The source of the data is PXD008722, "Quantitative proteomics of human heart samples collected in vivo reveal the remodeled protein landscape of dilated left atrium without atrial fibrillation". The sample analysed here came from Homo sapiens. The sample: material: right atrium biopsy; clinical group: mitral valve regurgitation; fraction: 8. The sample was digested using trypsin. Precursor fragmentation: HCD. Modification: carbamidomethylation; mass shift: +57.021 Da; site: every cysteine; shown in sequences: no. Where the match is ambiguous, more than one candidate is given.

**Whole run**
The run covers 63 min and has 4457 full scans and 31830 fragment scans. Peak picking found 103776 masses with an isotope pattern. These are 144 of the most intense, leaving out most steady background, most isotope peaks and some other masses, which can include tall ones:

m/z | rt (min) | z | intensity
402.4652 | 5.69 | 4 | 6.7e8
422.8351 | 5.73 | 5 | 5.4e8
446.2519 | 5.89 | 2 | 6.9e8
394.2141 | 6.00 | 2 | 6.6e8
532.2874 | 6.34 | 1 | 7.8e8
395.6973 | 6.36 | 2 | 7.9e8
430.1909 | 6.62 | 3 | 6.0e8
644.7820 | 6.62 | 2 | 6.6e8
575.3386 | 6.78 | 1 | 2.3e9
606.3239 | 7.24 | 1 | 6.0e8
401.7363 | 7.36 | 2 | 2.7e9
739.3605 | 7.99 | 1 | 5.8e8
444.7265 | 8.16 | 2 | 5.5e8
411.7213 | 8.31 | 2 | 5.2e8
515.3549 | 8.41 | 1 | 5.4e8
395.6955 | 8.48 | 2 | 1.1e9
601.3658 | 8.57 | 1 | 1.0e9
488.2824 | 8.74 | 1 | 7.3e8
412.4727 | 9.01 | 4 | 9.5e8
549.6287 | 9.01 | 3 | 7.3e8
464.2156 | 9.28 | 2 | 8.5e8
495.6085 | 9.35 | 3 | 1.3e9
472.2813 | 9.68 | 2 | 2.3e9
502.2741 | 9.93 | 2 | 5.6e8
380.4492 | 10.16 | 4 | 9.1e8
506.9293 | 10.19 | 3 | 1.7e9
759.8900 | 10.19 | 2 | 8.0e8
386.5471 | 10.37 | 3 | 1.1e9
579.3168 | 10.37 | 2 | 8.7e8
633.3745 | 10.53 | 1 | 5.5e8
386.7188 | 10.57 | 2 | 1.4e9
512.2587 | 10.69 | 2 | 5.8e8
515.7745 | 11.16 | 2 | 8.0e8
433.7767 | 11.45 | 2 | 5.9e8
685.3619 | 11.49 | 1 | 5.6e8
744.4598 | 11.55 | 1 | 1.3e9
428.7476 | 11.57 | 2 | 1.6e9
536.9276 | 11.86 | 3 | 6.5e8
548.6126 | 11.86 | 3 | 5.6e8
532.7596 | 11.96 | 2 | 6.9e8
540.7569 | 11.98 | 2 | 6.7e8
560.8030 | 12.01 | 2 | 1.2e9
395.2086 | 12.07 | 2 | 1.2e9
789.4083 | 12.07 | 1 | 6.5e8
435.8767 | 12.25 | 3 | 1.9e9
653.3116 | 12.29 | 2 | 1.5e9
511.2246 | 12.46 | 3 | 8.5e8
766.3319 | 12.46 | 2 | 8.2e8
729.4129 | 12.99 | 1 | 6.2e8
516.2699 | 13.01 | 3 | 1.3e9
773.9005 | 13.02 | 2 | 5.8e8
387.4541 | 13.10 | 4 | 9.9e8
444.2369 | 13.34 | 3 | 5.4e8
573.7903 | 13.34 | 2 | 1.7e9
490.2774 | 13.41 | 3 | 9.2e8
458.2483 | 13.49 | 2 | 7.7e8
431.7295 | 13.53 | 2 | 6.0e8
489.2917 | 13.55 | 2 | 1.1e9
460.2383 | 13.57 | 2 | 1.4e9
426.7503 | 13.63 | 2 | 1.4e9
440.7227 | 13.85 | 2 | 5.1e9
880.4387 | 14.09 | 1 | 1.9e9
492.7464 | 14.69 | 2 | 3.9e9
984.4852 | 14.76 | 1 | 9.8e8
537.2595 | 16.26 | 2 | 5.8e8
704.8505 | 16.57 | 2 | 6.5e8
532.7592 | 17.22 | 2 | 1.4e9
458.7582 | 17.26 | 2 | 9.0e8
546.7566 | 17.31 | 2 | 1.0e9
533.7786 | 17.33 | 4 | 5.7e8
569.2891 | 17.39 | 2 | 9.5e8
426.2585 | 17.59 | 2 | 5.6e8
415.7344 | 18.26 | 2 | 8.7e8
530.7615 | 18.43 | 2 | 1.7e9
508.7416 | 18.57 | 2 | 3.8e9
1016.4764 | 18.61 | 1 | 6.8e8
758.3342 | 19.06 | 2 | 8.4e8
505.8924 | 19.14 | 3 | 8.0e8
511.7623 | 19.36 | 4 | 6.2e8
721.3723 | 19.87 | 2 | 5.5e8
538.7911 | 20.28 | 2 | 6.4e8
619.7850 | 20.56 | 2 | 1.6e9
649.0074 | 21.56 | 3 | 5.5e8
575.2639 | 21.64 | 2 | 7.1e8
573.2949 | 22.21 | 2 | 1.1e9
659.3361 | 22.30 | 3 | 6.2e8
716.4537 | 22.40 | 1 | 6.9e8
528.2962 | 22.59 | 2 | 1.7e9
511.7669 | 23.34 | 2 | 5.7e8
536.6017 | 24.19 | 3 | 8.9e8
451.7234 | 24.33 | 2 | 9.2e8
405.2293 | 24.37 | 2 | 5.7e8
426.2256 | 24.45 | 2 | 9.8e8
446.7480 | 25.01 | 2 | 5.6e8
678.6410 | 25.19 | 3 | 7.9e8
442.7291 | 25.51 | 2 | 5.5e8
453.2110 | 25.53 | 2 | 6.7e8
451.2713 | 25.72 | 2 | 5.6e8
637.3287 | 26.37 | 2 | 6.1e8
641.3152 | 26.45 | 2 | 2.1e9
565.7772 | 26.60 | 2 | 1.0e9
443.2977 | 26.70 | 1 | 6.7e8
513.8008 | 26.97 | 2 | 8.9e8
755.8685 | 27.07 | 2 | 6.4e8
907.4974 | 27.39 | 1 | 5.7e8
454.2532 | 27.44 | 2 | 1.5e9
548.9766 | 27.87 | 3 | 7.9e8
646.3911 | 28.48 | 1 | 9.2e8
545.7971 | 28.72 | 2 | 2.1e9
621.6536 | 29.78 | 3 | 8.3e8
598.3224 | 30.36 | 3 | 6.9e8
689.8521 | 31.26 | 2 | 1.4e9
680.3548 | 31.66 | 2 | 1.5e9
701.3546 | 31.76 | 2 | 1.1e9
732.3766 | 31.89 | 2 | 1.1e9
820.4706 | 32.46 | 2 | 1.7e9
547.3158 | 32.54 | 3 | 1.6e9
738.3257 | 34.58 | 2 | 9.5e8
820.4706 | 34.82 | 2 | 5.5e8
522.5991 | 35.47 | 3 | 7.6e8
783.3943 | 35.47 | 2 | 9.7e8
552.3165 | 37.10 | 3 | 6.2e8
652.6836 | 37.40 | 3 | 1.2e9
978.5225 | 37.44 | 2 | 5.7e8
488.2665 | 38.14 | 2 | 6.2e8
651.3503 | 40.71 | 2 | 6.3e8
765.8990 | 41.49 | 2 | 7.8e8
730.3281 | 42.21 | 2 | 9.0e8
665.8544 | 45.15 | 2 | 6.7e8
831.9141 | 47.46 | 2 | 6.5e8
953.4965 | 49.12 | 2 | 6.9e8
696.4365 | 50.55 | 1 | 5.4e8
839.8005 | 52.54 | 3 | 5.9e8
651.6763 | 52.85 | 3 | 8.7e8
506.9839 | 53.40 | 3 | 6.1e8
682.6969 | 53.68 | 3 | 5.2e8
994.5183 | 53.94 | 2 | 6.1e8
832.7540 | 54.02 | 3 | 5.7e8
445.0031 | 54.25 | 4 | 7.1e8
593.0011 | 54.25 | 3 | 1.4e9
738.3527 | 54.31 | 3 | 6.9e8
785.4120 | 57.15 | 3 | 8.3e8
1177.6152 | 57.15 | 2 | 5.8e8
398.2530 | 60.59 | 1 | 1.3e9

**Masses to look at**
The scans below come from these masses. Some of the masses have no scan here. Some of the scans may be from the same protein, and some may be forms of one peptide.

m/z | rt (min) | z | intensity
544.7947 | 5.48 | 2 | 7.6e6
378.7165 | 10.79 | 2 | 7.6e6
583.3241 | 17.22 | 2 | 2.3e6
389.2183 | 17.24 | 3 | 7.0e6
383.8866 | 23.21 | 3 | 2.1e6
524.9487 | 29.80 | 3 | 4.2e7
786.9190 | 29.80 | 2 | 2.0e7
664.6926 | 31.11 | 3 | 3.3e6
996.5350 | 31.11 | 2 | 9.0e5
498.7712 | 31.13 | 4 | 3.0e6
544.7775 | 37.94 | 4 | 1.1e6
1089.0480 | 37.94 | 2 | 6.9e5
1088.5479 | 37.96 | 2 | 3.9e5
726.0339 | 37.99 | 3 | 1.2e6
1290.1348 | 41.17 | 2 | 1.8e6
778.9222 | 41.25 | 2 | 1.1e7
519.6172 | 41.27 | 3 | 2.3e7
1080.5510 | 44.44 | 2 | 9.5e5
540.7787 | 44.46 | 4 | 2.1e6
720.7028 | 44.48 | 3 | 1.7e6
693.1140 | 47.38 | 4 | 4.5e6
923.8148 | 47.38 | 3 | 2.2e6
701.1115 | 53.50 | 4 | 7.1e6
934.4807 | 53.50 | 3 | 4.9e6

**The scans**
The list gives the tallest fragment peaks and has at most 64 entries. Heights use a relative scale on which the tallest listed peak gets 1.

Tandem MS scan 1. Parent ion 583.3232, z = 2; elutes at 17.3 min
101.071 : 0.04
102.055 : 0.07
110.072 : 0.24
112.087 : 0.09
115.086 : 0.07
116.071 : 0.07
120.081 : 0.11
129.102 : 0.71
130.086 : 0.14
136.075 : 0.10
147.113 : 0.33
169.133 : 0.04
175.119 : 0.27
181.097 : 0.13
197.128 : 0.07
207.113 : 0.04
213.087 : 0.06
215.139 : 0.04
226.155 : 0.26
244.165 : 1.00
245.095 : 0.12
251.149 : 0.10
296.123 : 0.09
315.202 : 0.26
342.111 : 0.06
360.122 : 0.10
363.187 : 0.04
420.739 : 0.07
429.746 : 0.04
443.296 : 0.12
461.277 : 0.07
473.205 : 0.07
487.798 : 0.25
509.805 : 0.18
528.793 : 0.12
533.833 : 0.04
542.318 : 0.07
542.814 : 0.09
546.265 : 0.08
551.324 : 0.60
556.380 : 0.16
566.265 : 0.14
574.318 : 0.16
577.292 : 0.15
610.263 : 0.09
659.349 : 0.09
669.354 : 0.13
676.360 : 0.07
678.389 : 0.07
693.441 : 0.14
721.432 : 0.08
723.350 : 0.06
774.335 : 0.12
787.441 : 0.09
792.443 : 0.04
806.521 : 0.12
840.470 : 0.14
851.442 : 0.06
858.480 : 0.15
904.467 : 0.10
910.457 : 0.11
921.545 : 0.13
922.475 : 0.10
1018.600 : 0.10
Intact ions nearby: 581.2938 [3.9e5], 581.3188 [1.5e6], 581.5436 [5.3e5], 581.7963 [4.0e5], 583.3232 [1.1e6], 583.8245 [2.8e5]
First choice: M[Oxidation]PDLHLKAPK
Estimated probability: 0.99
Protein: Neuroblast differentiation-associated protein AHNAK (AHNAK, Q09666)
Interpreted peaks: 110.072 = H immonium, 129.102 = y_1-H2O, 130.086 = y_1-NH3, 147.113 = y_1, 181.097 = b_2-CH4SO, 213.087 = internal PD, 226.155 = y_2-H2O, 244.165 = y_2, 245.095 = b_2, 251.149 = internal LH, 296.123 = b_3-CH4SO, 315.202 = y_3, 342.111 = b_3-H2O, 360.122 = b_3, 443.296 = y_4, 461.277 = y_8²⁺, 473.205 = b_4, 509.805 = y_9²⁺, 546.265 = b_5-CH4SO, 551.324 = parent-CH4SO²⁺, 556.380 = y_5, 574.318 = parent-H2O²⁺, 610.263 = b_5, 659.349 = b_6-CH4SO, 693.441 = y_6, 723.350 = b_6, 787.441 = b_7-CH4SO, 806.521 = y_7, 851.442 = b_7, 858.480 = b_8-CH4SO, 904.467 = b_8-H2O, 921.545 = y_8, 922.475 = b_8, 1018.600 = y_9

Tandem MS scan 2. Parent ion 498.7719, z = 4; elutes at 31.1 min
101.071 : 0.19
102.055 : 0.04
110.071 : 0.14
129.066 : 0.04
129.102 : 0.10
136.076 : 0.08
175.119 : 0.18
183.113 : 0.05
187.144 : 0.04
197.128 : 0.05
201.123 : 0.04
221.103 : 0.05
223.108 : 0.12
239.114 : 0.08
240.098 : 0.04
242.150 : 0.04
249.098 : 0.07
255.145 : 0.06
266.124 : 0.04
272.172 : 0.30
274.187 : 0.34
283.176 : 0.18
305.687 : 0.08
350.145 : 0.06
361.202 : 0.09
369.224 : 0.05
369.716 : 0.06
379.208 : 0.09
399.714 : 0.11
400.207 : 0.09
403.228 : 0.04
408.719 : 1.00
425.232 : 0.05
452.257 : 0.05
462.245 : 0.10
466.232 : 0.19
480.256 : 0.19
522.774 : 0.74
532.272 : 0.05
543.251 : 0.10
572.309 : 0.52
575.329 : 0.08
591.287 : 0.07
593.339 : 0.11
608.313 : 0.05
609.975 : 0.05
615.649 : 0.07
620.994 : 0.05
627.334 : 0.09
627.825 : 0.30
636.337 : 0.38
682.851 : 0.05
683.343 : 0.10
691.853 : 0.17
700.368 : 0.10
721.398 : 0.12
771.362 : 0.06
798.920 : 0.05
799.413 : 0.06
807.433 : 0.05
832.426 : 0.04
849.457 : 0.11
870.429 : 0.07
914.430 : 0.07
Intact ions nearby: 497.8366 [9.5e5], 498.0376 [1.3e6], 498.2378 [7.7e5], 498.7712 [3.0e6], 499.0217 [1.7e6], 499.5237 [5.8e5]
First choice: LQHTLQQVLDQREEVR
Estimated probability: 0.99
Protein: DNA fragmentation factor subunit alpha (DFFA, O00273)
Interpreted peaks: 101.071 = Q immonium, 102.055 = E immonium, 110.071 = H immonium, 175.119 = y_1, 221.103 = internal HT-H2O, 239.114 = internal HT, 242.150 = b_2, 266.124 = internal QH, 274.187 = y_2, 361.202 = b_6²⁺, 379.208 = b_3, 399.714 = y_6-H2O²⁺, 400.207 = y_6-NH3²⁺, 403.228 = y_3, 408.719 = y_6²⁺, 425.232 = b_7²⁺, 452.257 = a_4, 462.245 = b_4-H2O, 466.232 = y_7²⁺, 480.256 = b_4, 522.774 = y_8²⁺, 532.272 = y_4, 543.251 = internal QREE, 572.309 = y_9²⁺, 575.329 = b_5-H2O, 593.339 = b_5, 627.334 = y_10-H2O²⁺, 627.825 = y_10-NH3²⁺, 636.337 = y_10²⁺, 691.853 = y_11-NH3²⁺, 700.368 = y_11²⁺, 721.398 = b_6, 798.920 = y_13-NH3²⁺, 807.433 = y_13²⁺, 832.426 = b_7-NH3, 849.457 = b_7, 914.430 = y_7-NH3

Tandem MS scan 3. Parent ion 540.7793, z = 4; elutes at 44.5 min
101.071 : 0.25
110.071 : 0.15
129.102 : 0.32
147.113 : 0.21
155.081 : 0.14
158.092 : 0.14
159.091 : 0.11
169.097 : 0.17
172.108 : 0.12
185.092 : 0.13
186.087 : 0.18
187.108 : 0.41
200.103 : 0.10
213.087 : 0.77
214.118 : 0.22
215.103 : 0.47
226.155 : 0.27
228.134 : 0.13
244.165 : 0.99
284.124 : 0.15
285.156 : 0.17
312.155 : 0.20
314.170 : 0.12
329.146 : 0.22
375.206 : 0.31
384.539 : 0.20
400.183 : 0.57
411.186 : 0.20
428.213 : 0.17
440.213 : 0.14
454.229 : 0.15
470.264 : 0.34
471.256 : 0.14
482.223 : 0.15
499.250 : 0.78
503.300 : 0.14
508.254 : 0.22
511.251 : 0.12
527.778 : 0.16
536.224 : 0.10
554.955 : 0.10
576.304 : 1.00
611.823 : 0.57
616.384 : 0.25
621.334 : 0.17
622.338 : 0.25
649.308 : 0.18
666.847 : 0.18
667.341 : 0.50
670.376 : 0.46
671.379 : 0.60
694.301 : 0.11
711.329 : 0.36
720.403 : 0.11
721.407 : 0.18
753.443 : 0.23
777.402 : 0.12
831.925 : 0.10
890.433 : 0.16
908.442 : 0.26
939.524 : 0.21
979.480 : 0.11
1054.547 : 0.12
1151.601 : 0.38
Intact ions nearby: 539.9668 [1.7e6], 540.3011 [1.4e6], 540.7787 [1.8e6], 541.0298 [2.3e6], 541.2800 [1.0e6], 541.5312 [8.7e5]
First choice: VDVNAPDVQAPDWHLKMPK
Estimated probability: 0.99
Protein: Neuroblast differentiation-associated protein AHNAK (AHNAK, Q09666)
Interpreted peaks: 101.071 = Q immonium, 110.071 = H immonium, 129.102 = y_1-H2O, 147.113 = y_1, 158.092 = internal NA-CO, 159.091 = W immonium, 169.097 = internal AP, 172.108 = internal QA-CO, 185.092 = internal PD-CO, 186.087 = internal NA, 187.108 = a_2, 200.103 = internal QA, 213.087 = internal PD, 214.118 = internal VN, 215.103 = b_2, 226.155 = y_2-H2O, 228.134 = internal VQ, 244.165 = y_2, 284.124 = internal APD, 285.156 = internal VNA, 312.155 = internal PDV, 314.170 = b_3, 329.146 = internal DVN, 375.206 = y_3, 384.539 = y_9³⁺, 400.183 = internal DVNA, 411.186 = b_4-NH3, 428.213 = b_4, 440.213 = internal PDVQ, 470.264 = y_7²⁺, 471.256 = a_5, 482.223 = b_5-NH3, 499.250 = b_5, 503.300 = y_4, 511.251 = internal PDVQA, 527.778 = y_8²⁺, 536.224 = internal PDWH, 576.304 = y_9²⁺, 611.823 = y_10²⁺, 616.384 = y_5, 649.308 = internal PDWHL, 666.847 = y_11-H2O²⁺, 667.341 = y_11-NH3²⁺, 694.301 = b_7-NH3, 711.329 = b_7, 753.443 = y_6, 777.402 = internal PDWHLK, 939.524 = y_7, 1054.547 = y_8, 1151.601 = y_9
Probably mixed in: HEQILVLDPPTDLK, charge 3, m/z 539.97; its peaks: 508.254 = b_4, 621.334 = b_5, 670.376 = y_6, 720.403 = b_6

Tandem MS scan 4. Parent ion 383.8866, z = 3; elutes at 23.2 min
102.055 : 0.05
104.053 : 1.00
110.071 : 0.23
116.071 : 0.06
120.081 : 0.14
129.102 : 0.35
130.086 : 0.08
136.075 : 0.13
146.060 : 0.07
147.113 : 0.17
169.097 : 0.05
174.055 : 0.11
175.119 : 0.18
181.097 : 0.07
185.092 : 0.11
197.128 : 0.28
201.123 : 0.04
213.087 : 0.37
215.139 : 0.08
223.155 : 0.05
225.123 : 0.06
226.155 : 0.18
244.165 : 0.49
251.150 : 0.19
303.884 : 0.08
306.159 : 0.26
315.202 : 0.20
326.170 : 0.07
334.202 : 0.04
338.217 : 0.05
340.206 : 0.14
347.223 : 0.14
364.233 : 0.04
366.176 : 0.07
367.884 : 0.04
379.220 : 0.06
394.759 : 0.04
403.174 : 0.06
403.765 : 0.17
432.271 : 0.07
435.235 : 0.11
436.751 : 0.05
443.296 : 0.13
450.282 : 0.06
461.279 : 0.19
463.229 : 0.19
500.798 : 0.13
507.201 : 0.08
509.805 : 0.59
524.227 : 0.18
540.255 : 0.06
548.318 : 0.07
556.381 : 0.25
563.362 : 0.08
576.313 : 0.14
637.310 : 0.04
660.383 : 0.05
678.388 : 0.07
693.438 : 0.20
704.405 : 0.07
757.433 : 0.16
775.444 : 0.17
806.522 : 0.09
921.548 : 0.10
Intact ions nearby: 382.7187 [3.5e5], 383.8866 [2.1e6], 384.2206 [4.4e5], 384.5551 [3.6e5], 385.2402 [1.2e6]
Against scan 1, this peptide measures about 15.99 Da lighter. The peaks in common include that scan's y_3, y_4, y_5, y_6, y_7, y_8, y_8²⁺ and y_9²⁺.
First choice: MPDLHLKAPK
Estimated probability: 0.99
Protein: Neuroblast differentiation-associated protein AHNAK (AHNAK, Q09666)
Interpreted peaks: 104.053 = M immonium, 110.071 = H immonium, 129.102 = y_1-H2O, 130.086 = y_1-NH3, 147.113 = y_1, 169.097 = internal AP, 185.092 = internal PD-CO, 213.087 = internal PD, 223.155 = internal LH-CO, 226.155 = y_2-H2O, 244.165 = y_2, 251.150 = internal LH, 315.202 = y_3, 326.170 = internal PDL, 340.206 = y_9³⁺, 347.223 = y_6²⁺, 364.233 = internal LHL, 366.176 = internal DLH, 403.765 = y_7²⁺, 443.296 = y_4, 450.282 = internal HLKA, 461.279 = y_8²⁺, 463.229 = internal PDLH, 500.798 = y_9-H2O²⁺, 509.805 = y_9²⁺, 556.381 = y_5, 576.313 = internal PDLHL, 693.438 = y_6, 704.405 = internal PDLHLK, 806.522 = y_7, 921.548 = y_8

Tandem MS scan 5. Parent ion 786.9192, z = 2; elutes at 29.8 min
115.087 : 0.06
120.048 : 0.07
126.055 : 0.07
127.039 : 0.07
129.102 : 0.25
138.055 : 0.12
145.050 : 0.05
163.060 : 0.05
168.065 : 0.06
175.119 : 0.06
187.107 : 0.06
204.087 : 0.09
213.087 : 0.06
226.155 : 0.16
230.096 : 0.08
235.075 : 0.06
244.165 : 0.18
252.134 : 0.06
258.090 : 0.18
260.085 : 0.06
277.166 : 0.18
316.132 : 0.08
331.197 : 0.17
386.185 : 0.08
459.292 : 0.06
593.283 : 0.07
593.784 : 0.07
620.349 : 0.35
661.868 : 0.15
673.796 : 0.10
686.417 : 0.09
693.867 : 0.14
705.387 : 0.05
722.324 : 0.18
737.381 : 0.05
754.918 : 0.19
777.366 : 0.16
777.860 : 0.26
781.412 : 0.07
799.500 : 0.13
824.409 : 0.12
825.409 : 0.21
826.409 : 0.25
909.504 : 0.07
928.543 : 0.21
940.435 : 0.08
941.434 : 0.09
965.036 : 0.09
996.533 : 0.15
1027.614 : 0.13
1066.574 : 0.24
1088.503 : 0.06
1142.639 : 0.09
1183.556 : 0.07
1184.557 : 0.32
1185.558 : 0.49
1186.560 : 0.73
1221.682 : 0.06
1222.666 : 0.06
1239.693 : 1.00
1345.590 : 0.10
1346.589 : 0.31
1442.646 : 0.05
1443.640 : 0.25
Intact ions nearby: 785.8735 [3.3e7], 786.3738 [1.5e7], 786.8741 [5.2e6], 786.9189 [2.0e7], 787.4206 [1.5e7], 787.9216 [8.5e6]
First choice: VSM[Oxidation]PDVELNLKSPK
Estimated probability: 0.99
Protein: Neuroblast differentiation-associated protein AHNAK (AHNAK, Q09666)
Interpreted peaks: 129.102 = y_1-H2O, 187.107 = b_2, 226.155 = y_2-H2O, 244.165 = y_2, 316.132 = b_3-H2O, 331.197 = y_3, 459.292 = y_4, 620.349 = y_11²⁺, 661.868 = y_12-CH4SO²⁺, 686.417 = y_6, 693.867 = y_12²⁺, 705.387 = y_13-CH4SO²⁺, 737.381 = y_13²⁺, 754.918 = parent-CH4SO²⁺, 799.500 = y_7, 928.543 = y_8, 1027.614 = y_9, 1142.639 = y_10, 1221.682 = y_11-H2O, 1222.666 = y_11-NH3, 1239.693 = y_11

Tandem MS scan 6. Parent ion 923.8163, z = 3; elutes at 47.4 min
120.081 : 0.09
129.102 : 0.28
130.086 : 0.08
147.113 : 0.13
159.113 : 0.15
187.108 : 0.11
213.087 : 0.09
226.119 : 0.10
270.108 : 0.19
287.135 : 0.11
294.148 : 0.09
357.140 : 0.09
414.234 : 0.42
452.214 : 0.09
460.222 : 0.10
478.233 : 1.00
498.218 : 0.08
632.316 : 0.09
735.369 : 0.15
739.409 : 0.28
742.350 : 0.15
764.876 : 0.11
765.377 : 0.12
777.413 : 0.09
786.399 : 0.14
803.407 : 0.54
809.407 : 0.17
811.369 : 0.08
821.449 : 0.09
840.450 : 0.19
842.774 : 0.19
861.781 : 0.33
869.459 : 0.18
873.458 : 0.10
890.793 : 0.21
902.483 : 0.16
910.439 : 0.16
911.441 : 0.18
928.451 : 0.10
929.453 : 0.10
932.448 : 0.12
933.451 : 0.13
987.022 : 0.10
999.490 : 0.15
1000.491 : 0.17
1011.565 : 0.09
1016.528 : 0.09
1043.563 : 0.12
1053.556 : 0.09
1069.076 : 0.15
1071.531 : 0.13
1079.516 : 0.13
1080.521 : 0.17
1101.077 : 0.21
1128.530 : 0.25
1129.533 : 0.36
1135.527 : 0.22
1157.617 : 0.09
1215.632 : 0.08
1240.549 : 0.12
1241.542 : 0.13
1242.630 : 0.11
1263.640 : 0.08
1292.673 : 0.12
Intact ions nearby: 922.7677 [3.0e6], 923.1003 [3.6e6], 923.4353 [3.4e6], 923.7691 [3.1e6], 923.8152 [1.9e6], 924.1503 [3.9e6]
First choice: VSGPDLDLNLKGPSLKGDLDASVPSM[Oxidation]K
Estimated probability: 0.99
Protein: Neuroblast differentiation-associated protein AHNAK (AHNAK, Q09666)
Interpreted peaks: 129.102 = y_1-H2O, 130.086 = y_1-NH3, 147.113 = y_1, 159.113 = a_2, 187.108 = b_2, 226.119 = b_3-H2O, 270.108 = internal GPD, 294.148 = y_2, 357.140 = internal SGPD, 414.234 = y_4-CH4SO, 460.222 = y_4-H2O, 478.233 = y_4, 632.316 = y_12²⁺, 735.369 = y_7, 777.413 = y_16-CH4SO²⁺, 786.399 = y_8-CH4SO, 809.407 = y_16²⁺, 842.774 = y_24³⁺, 861.781 = y_25³⁺, 873.458 = y_17²⁺, 890.793 = y_26³⁺, 902.483 = parent-CH4SO³⁺, 911.441 = b_9, 987.022 = y_19²⁺, 1011.565 = y_20-CH4SO²⁺, 1043.563 = y_20²⁺, 1053.556 = b_21²⁺, 1069.076 = y_21-CH4SO²⁺, 1071.531 = y_11-CH4SO, 1101.077 = y_21²⁺, 1135.527 = y_11, 1157.617 = y_22²⁺

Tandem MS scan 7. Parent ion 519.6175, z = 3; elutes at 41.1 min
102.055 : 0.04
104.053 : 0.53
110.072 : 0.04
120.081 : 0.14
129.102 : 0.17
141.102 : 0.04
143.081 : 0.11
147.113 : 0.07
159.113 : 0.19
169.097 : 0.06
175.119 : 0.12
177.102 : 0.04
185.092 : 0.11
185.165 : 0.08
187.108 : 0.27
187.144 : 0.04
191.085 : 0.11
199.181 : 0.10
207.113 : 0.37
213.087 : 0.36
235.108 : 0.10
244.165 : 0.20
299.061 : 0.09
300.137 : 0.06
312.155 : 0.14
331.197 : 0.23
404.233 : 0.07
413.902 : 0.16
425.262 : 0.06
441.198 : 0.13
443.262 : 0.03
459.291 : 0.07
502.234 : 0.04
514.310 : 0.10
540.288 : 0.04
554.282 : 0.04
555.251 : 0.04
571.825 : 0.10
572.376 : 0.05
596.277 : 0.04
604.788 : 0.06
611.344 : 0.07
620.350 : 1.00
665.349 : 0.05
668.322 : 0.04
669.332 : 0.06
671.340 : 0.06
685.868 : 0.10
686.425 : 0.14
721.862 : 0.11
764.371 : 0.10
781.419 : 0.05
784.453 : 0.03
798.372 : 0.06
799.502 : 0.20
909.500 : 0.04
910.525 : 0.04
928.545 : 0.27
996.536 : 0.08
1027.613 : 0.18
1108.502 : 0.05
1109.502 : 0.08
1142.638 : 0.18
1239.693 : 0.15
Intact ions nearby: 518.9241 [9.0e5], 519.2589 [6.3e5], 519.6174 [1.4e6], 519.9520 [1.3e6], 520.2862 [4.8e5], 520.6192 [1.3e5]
Compared with scan 5, the neutral mass is about 15.99 Da lighter. Recurring here: that scan's y_4, y_6, y_7, y_8, y_9, y_10, y_11 and y_11²⁺. Moved by the same mass, divided by the ion's charge: scan 5's y_12²⁺ to 685.868.
First choice: VSMPDVELNLKSPK
Estimated probability: 0.99
Protein: Neuroblast differentiation-associated protein AHNAK (AHNAK, Q09666)
Interpreted peaks: 102.055 = E immonium, 104.053 = M immonium, 129.102 = y_1-H2O, 147.113 = y_1, 159.113 = a_2, 169.097 = b_2-H2O, 185.092 = internal SP, 187.108 = b_2, 213.087 = internal PD, 244.165 = y_2, 300.137 = b_3-H2O, 312.155 = internal PDV, 331.197 = y_3, 413.902 = y_11³⁺, 441.198 = internal PDVE, 443.262 = internal NLKS, 459.291 = y_4, 514.310 = y_9²⁺, 554.282 = internal PDVEL, 571.825 = y_10²⁺, 572.376 = y_5, 611.344 = y_11-H2O²⁺, 620.350 = y_11²⁺, 668.322 = internal PDVELN, 685.868 = y_12²⁺, 686.425 = y_6, 799.502 = y_7, 928.545 = y_8, 1027.613 = y_9, 1142.638 = y_10, 1239.693 = y_11

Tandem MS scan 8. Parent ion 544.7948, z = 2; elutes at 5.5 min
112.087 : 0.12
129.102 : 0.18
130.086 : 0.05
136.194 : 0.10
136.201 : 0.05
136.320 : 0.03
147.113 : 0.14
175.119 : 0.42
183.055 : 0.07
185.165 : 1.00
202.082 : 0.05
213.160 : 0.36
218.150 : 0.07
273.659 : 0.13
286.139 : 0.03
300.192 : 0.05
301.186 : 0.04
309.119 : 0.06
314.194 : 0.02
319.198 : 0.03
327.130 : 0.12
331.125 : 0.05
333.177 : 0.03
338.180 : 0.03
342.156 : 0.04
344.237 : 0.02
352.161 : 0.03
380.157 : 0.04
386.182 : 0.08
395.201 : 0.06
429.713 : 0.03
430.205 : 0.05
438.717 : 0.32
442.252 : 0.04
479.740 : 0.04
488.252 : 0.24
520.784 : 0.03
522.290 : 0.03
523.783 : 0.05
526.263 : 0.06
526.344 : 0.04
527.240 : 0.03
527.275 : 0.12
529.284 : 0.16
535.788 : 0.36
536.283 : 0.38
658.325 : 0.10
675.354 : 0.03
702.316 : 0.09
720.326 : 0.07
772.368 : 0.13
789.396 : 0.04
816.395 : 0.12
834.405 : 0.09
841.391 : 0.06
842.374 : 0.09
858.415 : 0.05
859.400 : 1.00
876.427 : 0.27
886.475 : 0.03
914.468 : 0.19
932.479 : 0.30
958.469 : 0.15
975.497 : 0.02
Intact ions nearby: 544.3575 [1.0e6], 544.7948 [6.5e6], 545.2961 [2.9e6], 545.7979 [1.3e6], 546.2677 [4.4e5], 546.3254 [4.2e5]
First choice: LVSNESQRR
Estimated probability: 0.99
Protein: Nondiscriminating glutamyl-tRNA synthetase EARS2, mitochondrial (EARS2, Q5JPH6)
Interpreted peaks: 112.087 = R-NH3 immonium, 175.119 = y_1, 185.165 = a_2, 202.082 = internal SN, 213.160 = b_2, 273.659 = y_4²⁺, 300.192 = b_3, 314.194 = y_2-NH3, 331.125 = internal SNE, 338.180 = y_5²⁺, 395.201 = y_6²⁺, 429.713 = y_7-H2O²⁺, 430.205 = y_7-NH3²⁺, 438.717 = y_7²⁺, 442.252 = y_3-NH3, 479.740 = y_8-NH3²⁺, 488.252 = y_8²⁺, 529.284 = y_4-NH3, 535.788 = parent-H2O²⁺, 536.283 = parent-NH3²⁺, 658.325 = y_5-NH3, 675.354 = y_5, 772.368 = y_6-NH3, 789.396 = y_6, 858.415 = y_7-H2O, 859.400 = y_7-NH3, 876.427 = y_7, 886.475 = a_8, 914.468 = b_8, 958.469 = y_8-NH3, 975.497 = y_8

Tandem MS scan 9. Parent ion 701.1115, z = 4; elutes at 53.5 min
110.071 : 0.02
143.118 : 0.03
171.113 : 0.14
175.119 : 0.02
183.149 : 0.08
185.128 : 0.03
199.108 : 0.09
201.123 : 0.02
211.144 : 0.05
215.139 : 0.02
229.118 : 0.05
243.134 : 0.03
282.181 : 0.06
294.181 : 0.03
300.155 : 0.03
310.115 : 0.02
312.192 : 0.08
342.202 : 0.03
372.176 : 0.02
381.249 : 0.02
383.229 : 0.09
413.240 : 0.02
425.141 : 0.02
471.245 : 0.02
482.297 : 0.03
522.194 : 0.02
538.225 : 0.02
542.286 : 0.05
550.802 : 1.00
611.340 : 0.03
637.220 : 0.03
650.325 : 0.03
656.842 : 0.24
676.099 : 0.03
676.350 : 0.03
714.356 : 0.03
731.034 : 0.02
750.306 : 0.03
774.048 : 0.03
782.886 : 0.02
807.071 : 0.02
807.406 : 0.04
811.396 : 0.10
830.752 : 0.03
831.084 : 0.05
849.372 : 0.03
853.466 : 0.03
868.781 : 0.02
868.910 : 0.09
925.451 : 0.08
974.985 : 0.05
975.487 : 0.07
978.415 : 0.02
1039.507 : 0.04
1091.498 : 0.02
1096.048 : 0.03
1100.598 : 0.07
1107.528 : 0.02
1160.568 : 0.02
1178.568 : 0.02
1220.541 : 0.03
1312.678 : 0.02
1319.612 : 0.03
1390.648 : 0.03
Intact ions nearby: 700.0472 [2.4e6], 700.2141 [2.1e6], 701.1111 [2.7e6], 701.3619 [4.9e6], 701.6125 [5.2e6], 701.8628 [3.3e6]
First choice: TPLAVELEVLDGHDPDPGRLLCQTR
Estimated probability: 0.99
Protein: Acyl-coenzyme A thioesterase 2, mitochondrial (ACOT2, P49753)
Interpreted peaks: 110.071 = H immonium, 171.113 = a_2, 175.119 = y_1, 183.149 = internal PL-CO, 185.128 = internal LA, 199.108 = b_2, 201.123 = internal VE-CO, 211.144 = internal PL, 215.139 = internal EL-CO, 229.118 = internal VE, 243.134 = internal EL, 282.181 = internal PLA, 294.181 = b_3-H2O, 300.155 = internal AVE, 310.115 = internal DGH, 312.192 = b_3, 342.202 = internal VEL, 372.176 = internal ELE, 381.249 = internal PLAV, 383.229 = b_4, 413.240 = internal LAVE, 425.141 = internal DGHD, 471.245 = internal VELE, 482.297 = b_5, 542.286 = y_9-NH3²⁺, 550.802 = y_9²⁺, 611.340 = b_6, 650.325 = y_17³⁺, 656.842 = y_11²⁺, 714.356 = y_12²⁺, 731.034 = y_19³⁺, 774.048 = y_20³⁺, 782.886 = y_13²⁺, 807.071 = y_21³⁺, 807.406 = y_21³⁺ isotope, 811.396 = y_14²⁺, 830.752 = y_22³⁺, 831.084 = y_22³⁺ isotope, 853.466 = b_8, 868.910 = y_15²⁺, 925.451 = y_16²⁺, 974.985 = y_17²⁺, 975.487 = y_17²⁺ isotope, 1039.507 = y_18²⁺, 1096.048 = y_19²⁺, 1100.598 = y_9, 1160.568 = y_20²⁺, 1312.678 = y_11

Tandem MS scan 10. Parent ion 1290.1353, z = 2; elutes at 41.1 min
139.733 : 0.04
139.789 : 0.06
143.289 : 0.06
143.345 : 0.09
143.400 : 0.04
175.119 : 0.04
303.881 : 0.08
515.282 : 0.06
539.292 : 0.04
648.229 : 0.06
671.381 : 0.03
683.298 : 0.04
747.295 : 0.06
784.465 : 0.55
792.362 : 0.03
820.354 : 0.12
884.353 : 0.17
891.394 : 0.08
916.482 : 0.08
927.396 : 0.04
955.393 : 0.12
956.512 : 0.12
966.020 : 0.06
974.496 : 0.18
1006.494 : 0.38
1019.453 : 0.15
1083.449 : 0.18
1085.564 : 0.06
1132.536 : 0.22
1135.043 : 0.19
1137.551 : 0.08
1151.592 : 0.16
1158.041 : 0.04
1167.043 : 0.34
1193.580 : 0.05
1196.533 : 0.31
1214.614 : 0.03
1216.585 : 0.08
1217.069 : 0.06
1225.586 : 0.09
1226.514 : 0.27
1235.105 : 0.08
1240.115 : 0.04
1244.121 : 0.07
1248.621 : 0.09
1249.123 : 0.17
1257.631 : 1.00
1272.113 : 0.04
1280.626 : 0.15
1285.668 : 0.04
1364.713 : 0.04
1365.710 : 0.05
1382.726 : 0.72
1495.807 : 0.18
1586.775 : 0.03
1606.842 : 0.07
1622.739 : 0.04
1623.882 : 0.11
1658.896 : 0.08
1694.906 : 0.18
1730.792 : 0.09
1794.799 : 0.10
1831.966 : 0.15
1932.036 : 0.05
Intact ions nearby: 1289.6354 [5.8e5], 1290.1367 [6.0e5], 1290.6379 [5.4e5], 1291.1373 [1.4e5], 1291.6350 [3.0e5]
First choice: M[Oxidation]EGGGAEVHAQLPSLEGDLRGPDVK via the M+1 peak
Estimated probability: 0.99
Protein: Neuroblast differentiation-associated protein AHNAK (AHNAK, Q09666)
Interpreted peaks: 515.282 = y_5, 648.229 = b_7, 671.381 = y_6, 683.298 = b_8-CH4SO, 747.295 = b_8, 784.465 = y_7, 820.354 = b_9-CH4SO, 884.353 = b_9, 891.394 = b_10-CH4SO, 916.482 = y_17²⁺, 927.396 = a_10, 955.393 = b_10, 956.512 = y_9, 966.020 = y_18²⁺, 1019.453 = b_11-CH4SO, 1083.449 = b_11, 1085.564 = y_10, 1132.536 = b_12-CH4SO, 1151.592 = y_23²⁺, 1158.041 = b_23-H2O²⁺, 1167.043 = b_23²⁺, 1196.533 = b_12, 1216.585 = b_24²⁺, 1257.631 = parent-CH4SO²⁺, 1280.626 = parent-H2O²⁺, 1285.668 = y_12, 1364.713 = y_13-H2O, 1365.710 = y_13-NH3, 1382.726 = y_13, 1495.807 = y_14, 1606.842 = y_15-NH3, 1622.739 = b_16, 1623.882 = y_15, 1694.906 = y_16, 1730.792 = b_18-CH4SO, 1794.799 = b_18, 1831.966 = y_17

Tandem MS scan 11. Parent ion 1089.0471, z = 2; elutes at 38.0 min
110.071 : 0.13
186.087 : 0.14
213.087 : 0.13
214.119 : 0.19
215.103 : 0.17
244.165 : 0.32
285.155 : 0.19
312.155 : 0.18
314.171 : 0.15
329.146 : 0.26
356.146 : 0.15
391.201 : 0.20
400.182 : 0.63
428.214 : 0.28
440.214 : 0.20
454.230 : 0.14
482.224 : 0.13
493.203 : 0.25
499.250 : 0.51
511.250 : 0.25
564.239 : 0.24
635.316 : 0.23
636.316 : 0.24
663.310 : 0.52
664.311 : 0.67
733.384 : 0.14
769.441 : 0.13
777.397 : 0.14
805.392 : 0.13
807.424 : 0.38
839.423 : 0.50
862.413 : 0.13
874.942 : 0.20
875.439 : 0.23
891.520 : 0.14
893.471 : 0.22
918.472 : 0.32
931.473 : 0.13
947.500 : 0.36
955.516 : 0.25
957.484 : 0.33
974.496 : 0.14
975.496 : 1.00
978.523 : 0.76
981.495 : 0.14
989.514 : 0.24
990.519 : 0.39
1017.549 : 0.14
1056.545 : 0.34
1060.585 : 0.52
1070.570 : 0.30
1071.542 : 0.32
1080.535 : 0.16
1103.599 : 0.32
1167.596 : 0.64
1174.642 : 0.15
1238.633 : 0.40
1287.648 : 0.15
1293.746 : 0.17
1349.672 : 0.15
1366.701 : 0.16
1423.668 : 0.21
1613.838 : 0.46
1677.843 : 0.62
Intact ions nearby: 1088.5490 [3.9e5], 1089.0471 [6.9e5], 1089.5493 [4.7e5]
First choice: VDVNAPDVQAPDWHLKM[Oxidation]PK via the M+1 peak
Estimated probability: 0.99
Protein: Neuroblast differentiation-associated protein AHNAK (AHNAK, Q09666)
Interpreted peaks: 110.071 = H immonium, 215.103 = b_2, 244.165 = y_2, 285.155 = internal VNA, 312.155 = internal PDV, 314.171 = b_3, 329.146 = internal DVN, 391.201 = y_3, 400.182 = internal DVNA, 428.214 = b_4, 440.214 = internal PDVQ, 482.224 = b_5-NH3, 499.250 = b_5, 511.250 = internal PDVQA, 733.384 = y_12²⁺, 769.441 = y_6, 807.424 = y_14-CH4SO²⁺, 839.423 = y_14²⁺, 874.942 = y_15²⁺, 875.439 = y_15²⁺ isotope, 891.520 = y_7-CH4SO, 955.516 = y_7, 981.495 = y_17²⁺, 1056.545 = parent-CH4SO²⁺, 1103.599 = y_9-CH4SO, 1167.596 = y_9, 1174.642 = y_10-CH4SO, 1238.633 = y_10, 1349.672 = y_11-NH3, 1366.701 = y_11, 1613.838 = y_14-CH4SO, 1677.843 = y_14

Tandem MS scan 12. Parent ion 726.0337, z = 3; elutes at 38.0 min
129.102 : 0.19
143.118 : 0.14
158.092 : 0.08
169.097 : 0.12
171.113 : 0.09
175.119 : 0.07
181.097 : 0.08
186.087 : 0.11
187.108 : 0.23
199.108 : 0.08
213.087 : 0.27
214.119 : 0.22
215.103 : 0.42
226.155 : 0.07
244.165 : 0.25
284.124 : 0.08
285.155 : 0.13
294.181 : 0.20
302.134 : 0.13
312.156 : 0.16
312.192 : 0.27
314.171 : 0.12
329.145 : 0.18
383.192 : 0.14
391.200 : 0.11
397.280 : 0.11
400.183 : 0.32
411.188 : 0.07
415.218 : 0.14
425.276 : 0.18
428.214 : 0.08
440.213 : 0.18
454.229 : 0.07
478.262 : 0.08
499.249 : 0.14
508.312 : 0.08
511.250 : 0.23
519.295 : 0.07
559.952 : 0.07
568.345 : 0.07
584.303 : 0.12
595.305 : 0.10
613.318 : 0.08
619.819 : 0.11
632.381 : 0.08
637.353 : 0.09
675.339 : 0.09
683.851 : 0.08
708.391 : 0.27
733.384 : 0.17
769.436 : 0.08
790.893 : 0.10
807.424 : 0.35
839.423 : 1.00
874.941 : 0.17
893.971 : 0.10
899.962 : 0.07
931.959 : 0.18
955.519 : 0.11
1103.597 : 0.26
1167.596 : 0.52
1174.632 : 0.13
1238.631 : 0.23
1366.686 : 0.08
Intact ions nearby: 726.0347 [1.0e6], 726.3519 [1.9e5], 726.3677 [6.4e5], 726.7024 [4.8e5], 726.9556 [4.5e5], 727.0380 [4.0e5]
Compared with scan 3, the neutral mass is about 15.99 Da heavier. Recurring here: that scan's b_2, b_3, b_4, b_5 and y_2. Shifted by that mass: scan 3's y_3 to 391.200, y_4 to 519.295, y_5 to 632.381, y_6 to 769.436, y_7 to 955.519.
First choice: VDVNAPDVQAPDWHLKM[Oxidation]PK
Estimated probability: 0.99
Protein: Neuroblast differentiation-associated protein AHNAK (AHNAK, Q09666)
Interpreted peaks: 129.102 = y_1-H2O, 158.092 = internal NA-CO, 169.097 = internal AP, 186.087 = internal NA, 187.108 = a_2, 213.087 = internal PD, 214.119 = internal VN, 215.103 = b_2, 226.155 = y_2-H2O, 244.165 = y_2, 284.124 = internal APD, 285.155 = internal VNA, 312.156 = internal PDV, 314.171 = b_3, 329.145 = internal DVN, 383.192 = internal APDV, 391.200 = y_3, 400.183 = internal DVNA, 411.188 = b_4-NH3, 428.214 = b_4, 440.213 = internal PDVQ, 478.262 = y_7²⁺, 499.249 = b_5, 511.250 = internal PDVQA, 519.295 = y_4, 584.303 = y_9²⁺, 619.819 = y_10²⁺, 632.381 = y_5, 675.339 = y_11-NH3²⁺, 683.851 = y_11²⁺, 733.384 = y_12²⁺, 769.436 = y_6, 790.893 = y_13²⁺, 807.424 = y_14-CH4SO²⁺, 839.423 = y_14²⁺, 874.941 = y_15²⁺, 899.962 = y_16-CH4SO²⁺, 931.959 = y_16²⁺, 955.519 = y_7, 1103.597 = y_9-CH4SO, 1167.596 = y_9, 1174.632 = y_10-CH4SO, 1238.631 = y_10, 1366.686 = y_11

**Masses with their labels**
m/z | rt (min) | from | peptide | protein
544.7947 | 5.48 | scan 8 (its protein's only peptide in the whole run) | LVSNESQRR | EARS2 (rests on one peptide)
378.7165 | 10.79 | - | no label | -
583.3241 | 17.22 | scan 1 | M[Oxidation]PDLHLKAPK | AHNAK
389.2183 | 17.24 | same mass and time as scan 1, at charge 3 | M[Oxidation]PDLHLKAPK | AHNAK
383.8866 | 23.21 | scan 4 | MPDLHLKAPK | AHNAK
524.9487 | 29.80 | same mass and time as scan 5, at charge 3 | VSM[Oxidation]PDVELNLKSPK | AHNAK
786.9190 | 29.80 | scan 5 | VSM[Oxidation]PDVELNLKSPK | AHNAK
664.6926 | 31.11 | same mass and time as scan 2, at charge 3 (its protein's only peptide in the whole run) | LQHTLQQVLDQREEVR | DFFA (rests on one peptide)
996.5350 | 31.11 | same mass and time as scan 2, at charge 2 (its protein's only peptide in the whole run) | LQHTLQQVLDQREEVR | DFFA (rests on one peptide)
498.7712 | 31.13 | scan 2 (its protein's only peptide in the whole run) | LQHTLQQVLDQREEVR | DFFA (rests on one peptide)
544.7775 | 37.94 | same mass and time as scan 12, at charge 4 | VDVNAPDVQAPDWHLKM[Oxidation]PK | AHNAK
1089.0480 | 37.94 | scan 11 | VDVNAPDVQAPDWHLKM[Oxidation]PK via the M+1 peak | AHNAK
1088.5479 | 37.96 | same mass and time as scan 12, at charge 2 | VDVNAPDVQAPDWHLKM[Oxidation]PK | AHNAK
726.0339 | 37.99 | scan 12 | VDVNAPDVQAPDWHLKM[Oxidation]PK | AHNAK
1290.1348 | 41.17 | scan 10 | M[Oxidation]EGGGAEVHAQLPSLEGDLRGPDVK via the M+1 peak | AHNAK
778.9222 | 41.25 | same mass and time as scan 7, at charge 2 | VSMPDVELNLKSPK | AHNAK
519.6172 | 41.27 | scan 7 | VSMPDVELNLKSPK | AHNAK
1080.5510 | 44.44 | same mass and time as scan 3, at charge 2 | VDVNAPDVQAPDWHLKMPK | AHNAK
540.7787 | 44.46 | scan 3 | VDVNAPDVQAPDWHLKMPK | AHNAK
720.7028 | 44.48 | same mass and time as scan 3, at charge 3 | VDVNAPDVQAPDWHLKMPK | AHNAK
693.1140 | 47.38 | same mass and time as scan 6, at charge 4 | VSGPDLDLNLKGPSLKGDLDASVPSM[Oxidation]K | AHNAK
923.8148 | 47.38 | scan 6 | VSGPDLDLNLKGPSLKGDLDASVPSM[Oxidation]K | AHNAK
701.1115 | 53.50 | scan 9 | TPLAVELEVLDGHDPDPGRLLCQTR | ACOT2
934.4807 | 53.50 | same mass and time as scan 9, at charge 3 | TPLAVELEVLDGHDPDPGRLLCQTR | ACOT2

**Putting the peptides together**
- Scans 1, 3, 4, 5, 6, 7, 10, 11 and 12: 5 peptides of Neuroblast differentiation-associated protein AHNAK (AHNAK, Q09666). These scans cover residues 2494-2512, 3415-3428, 4119-4128, 5248-5272 and 5297-5323 of its 5890 residues.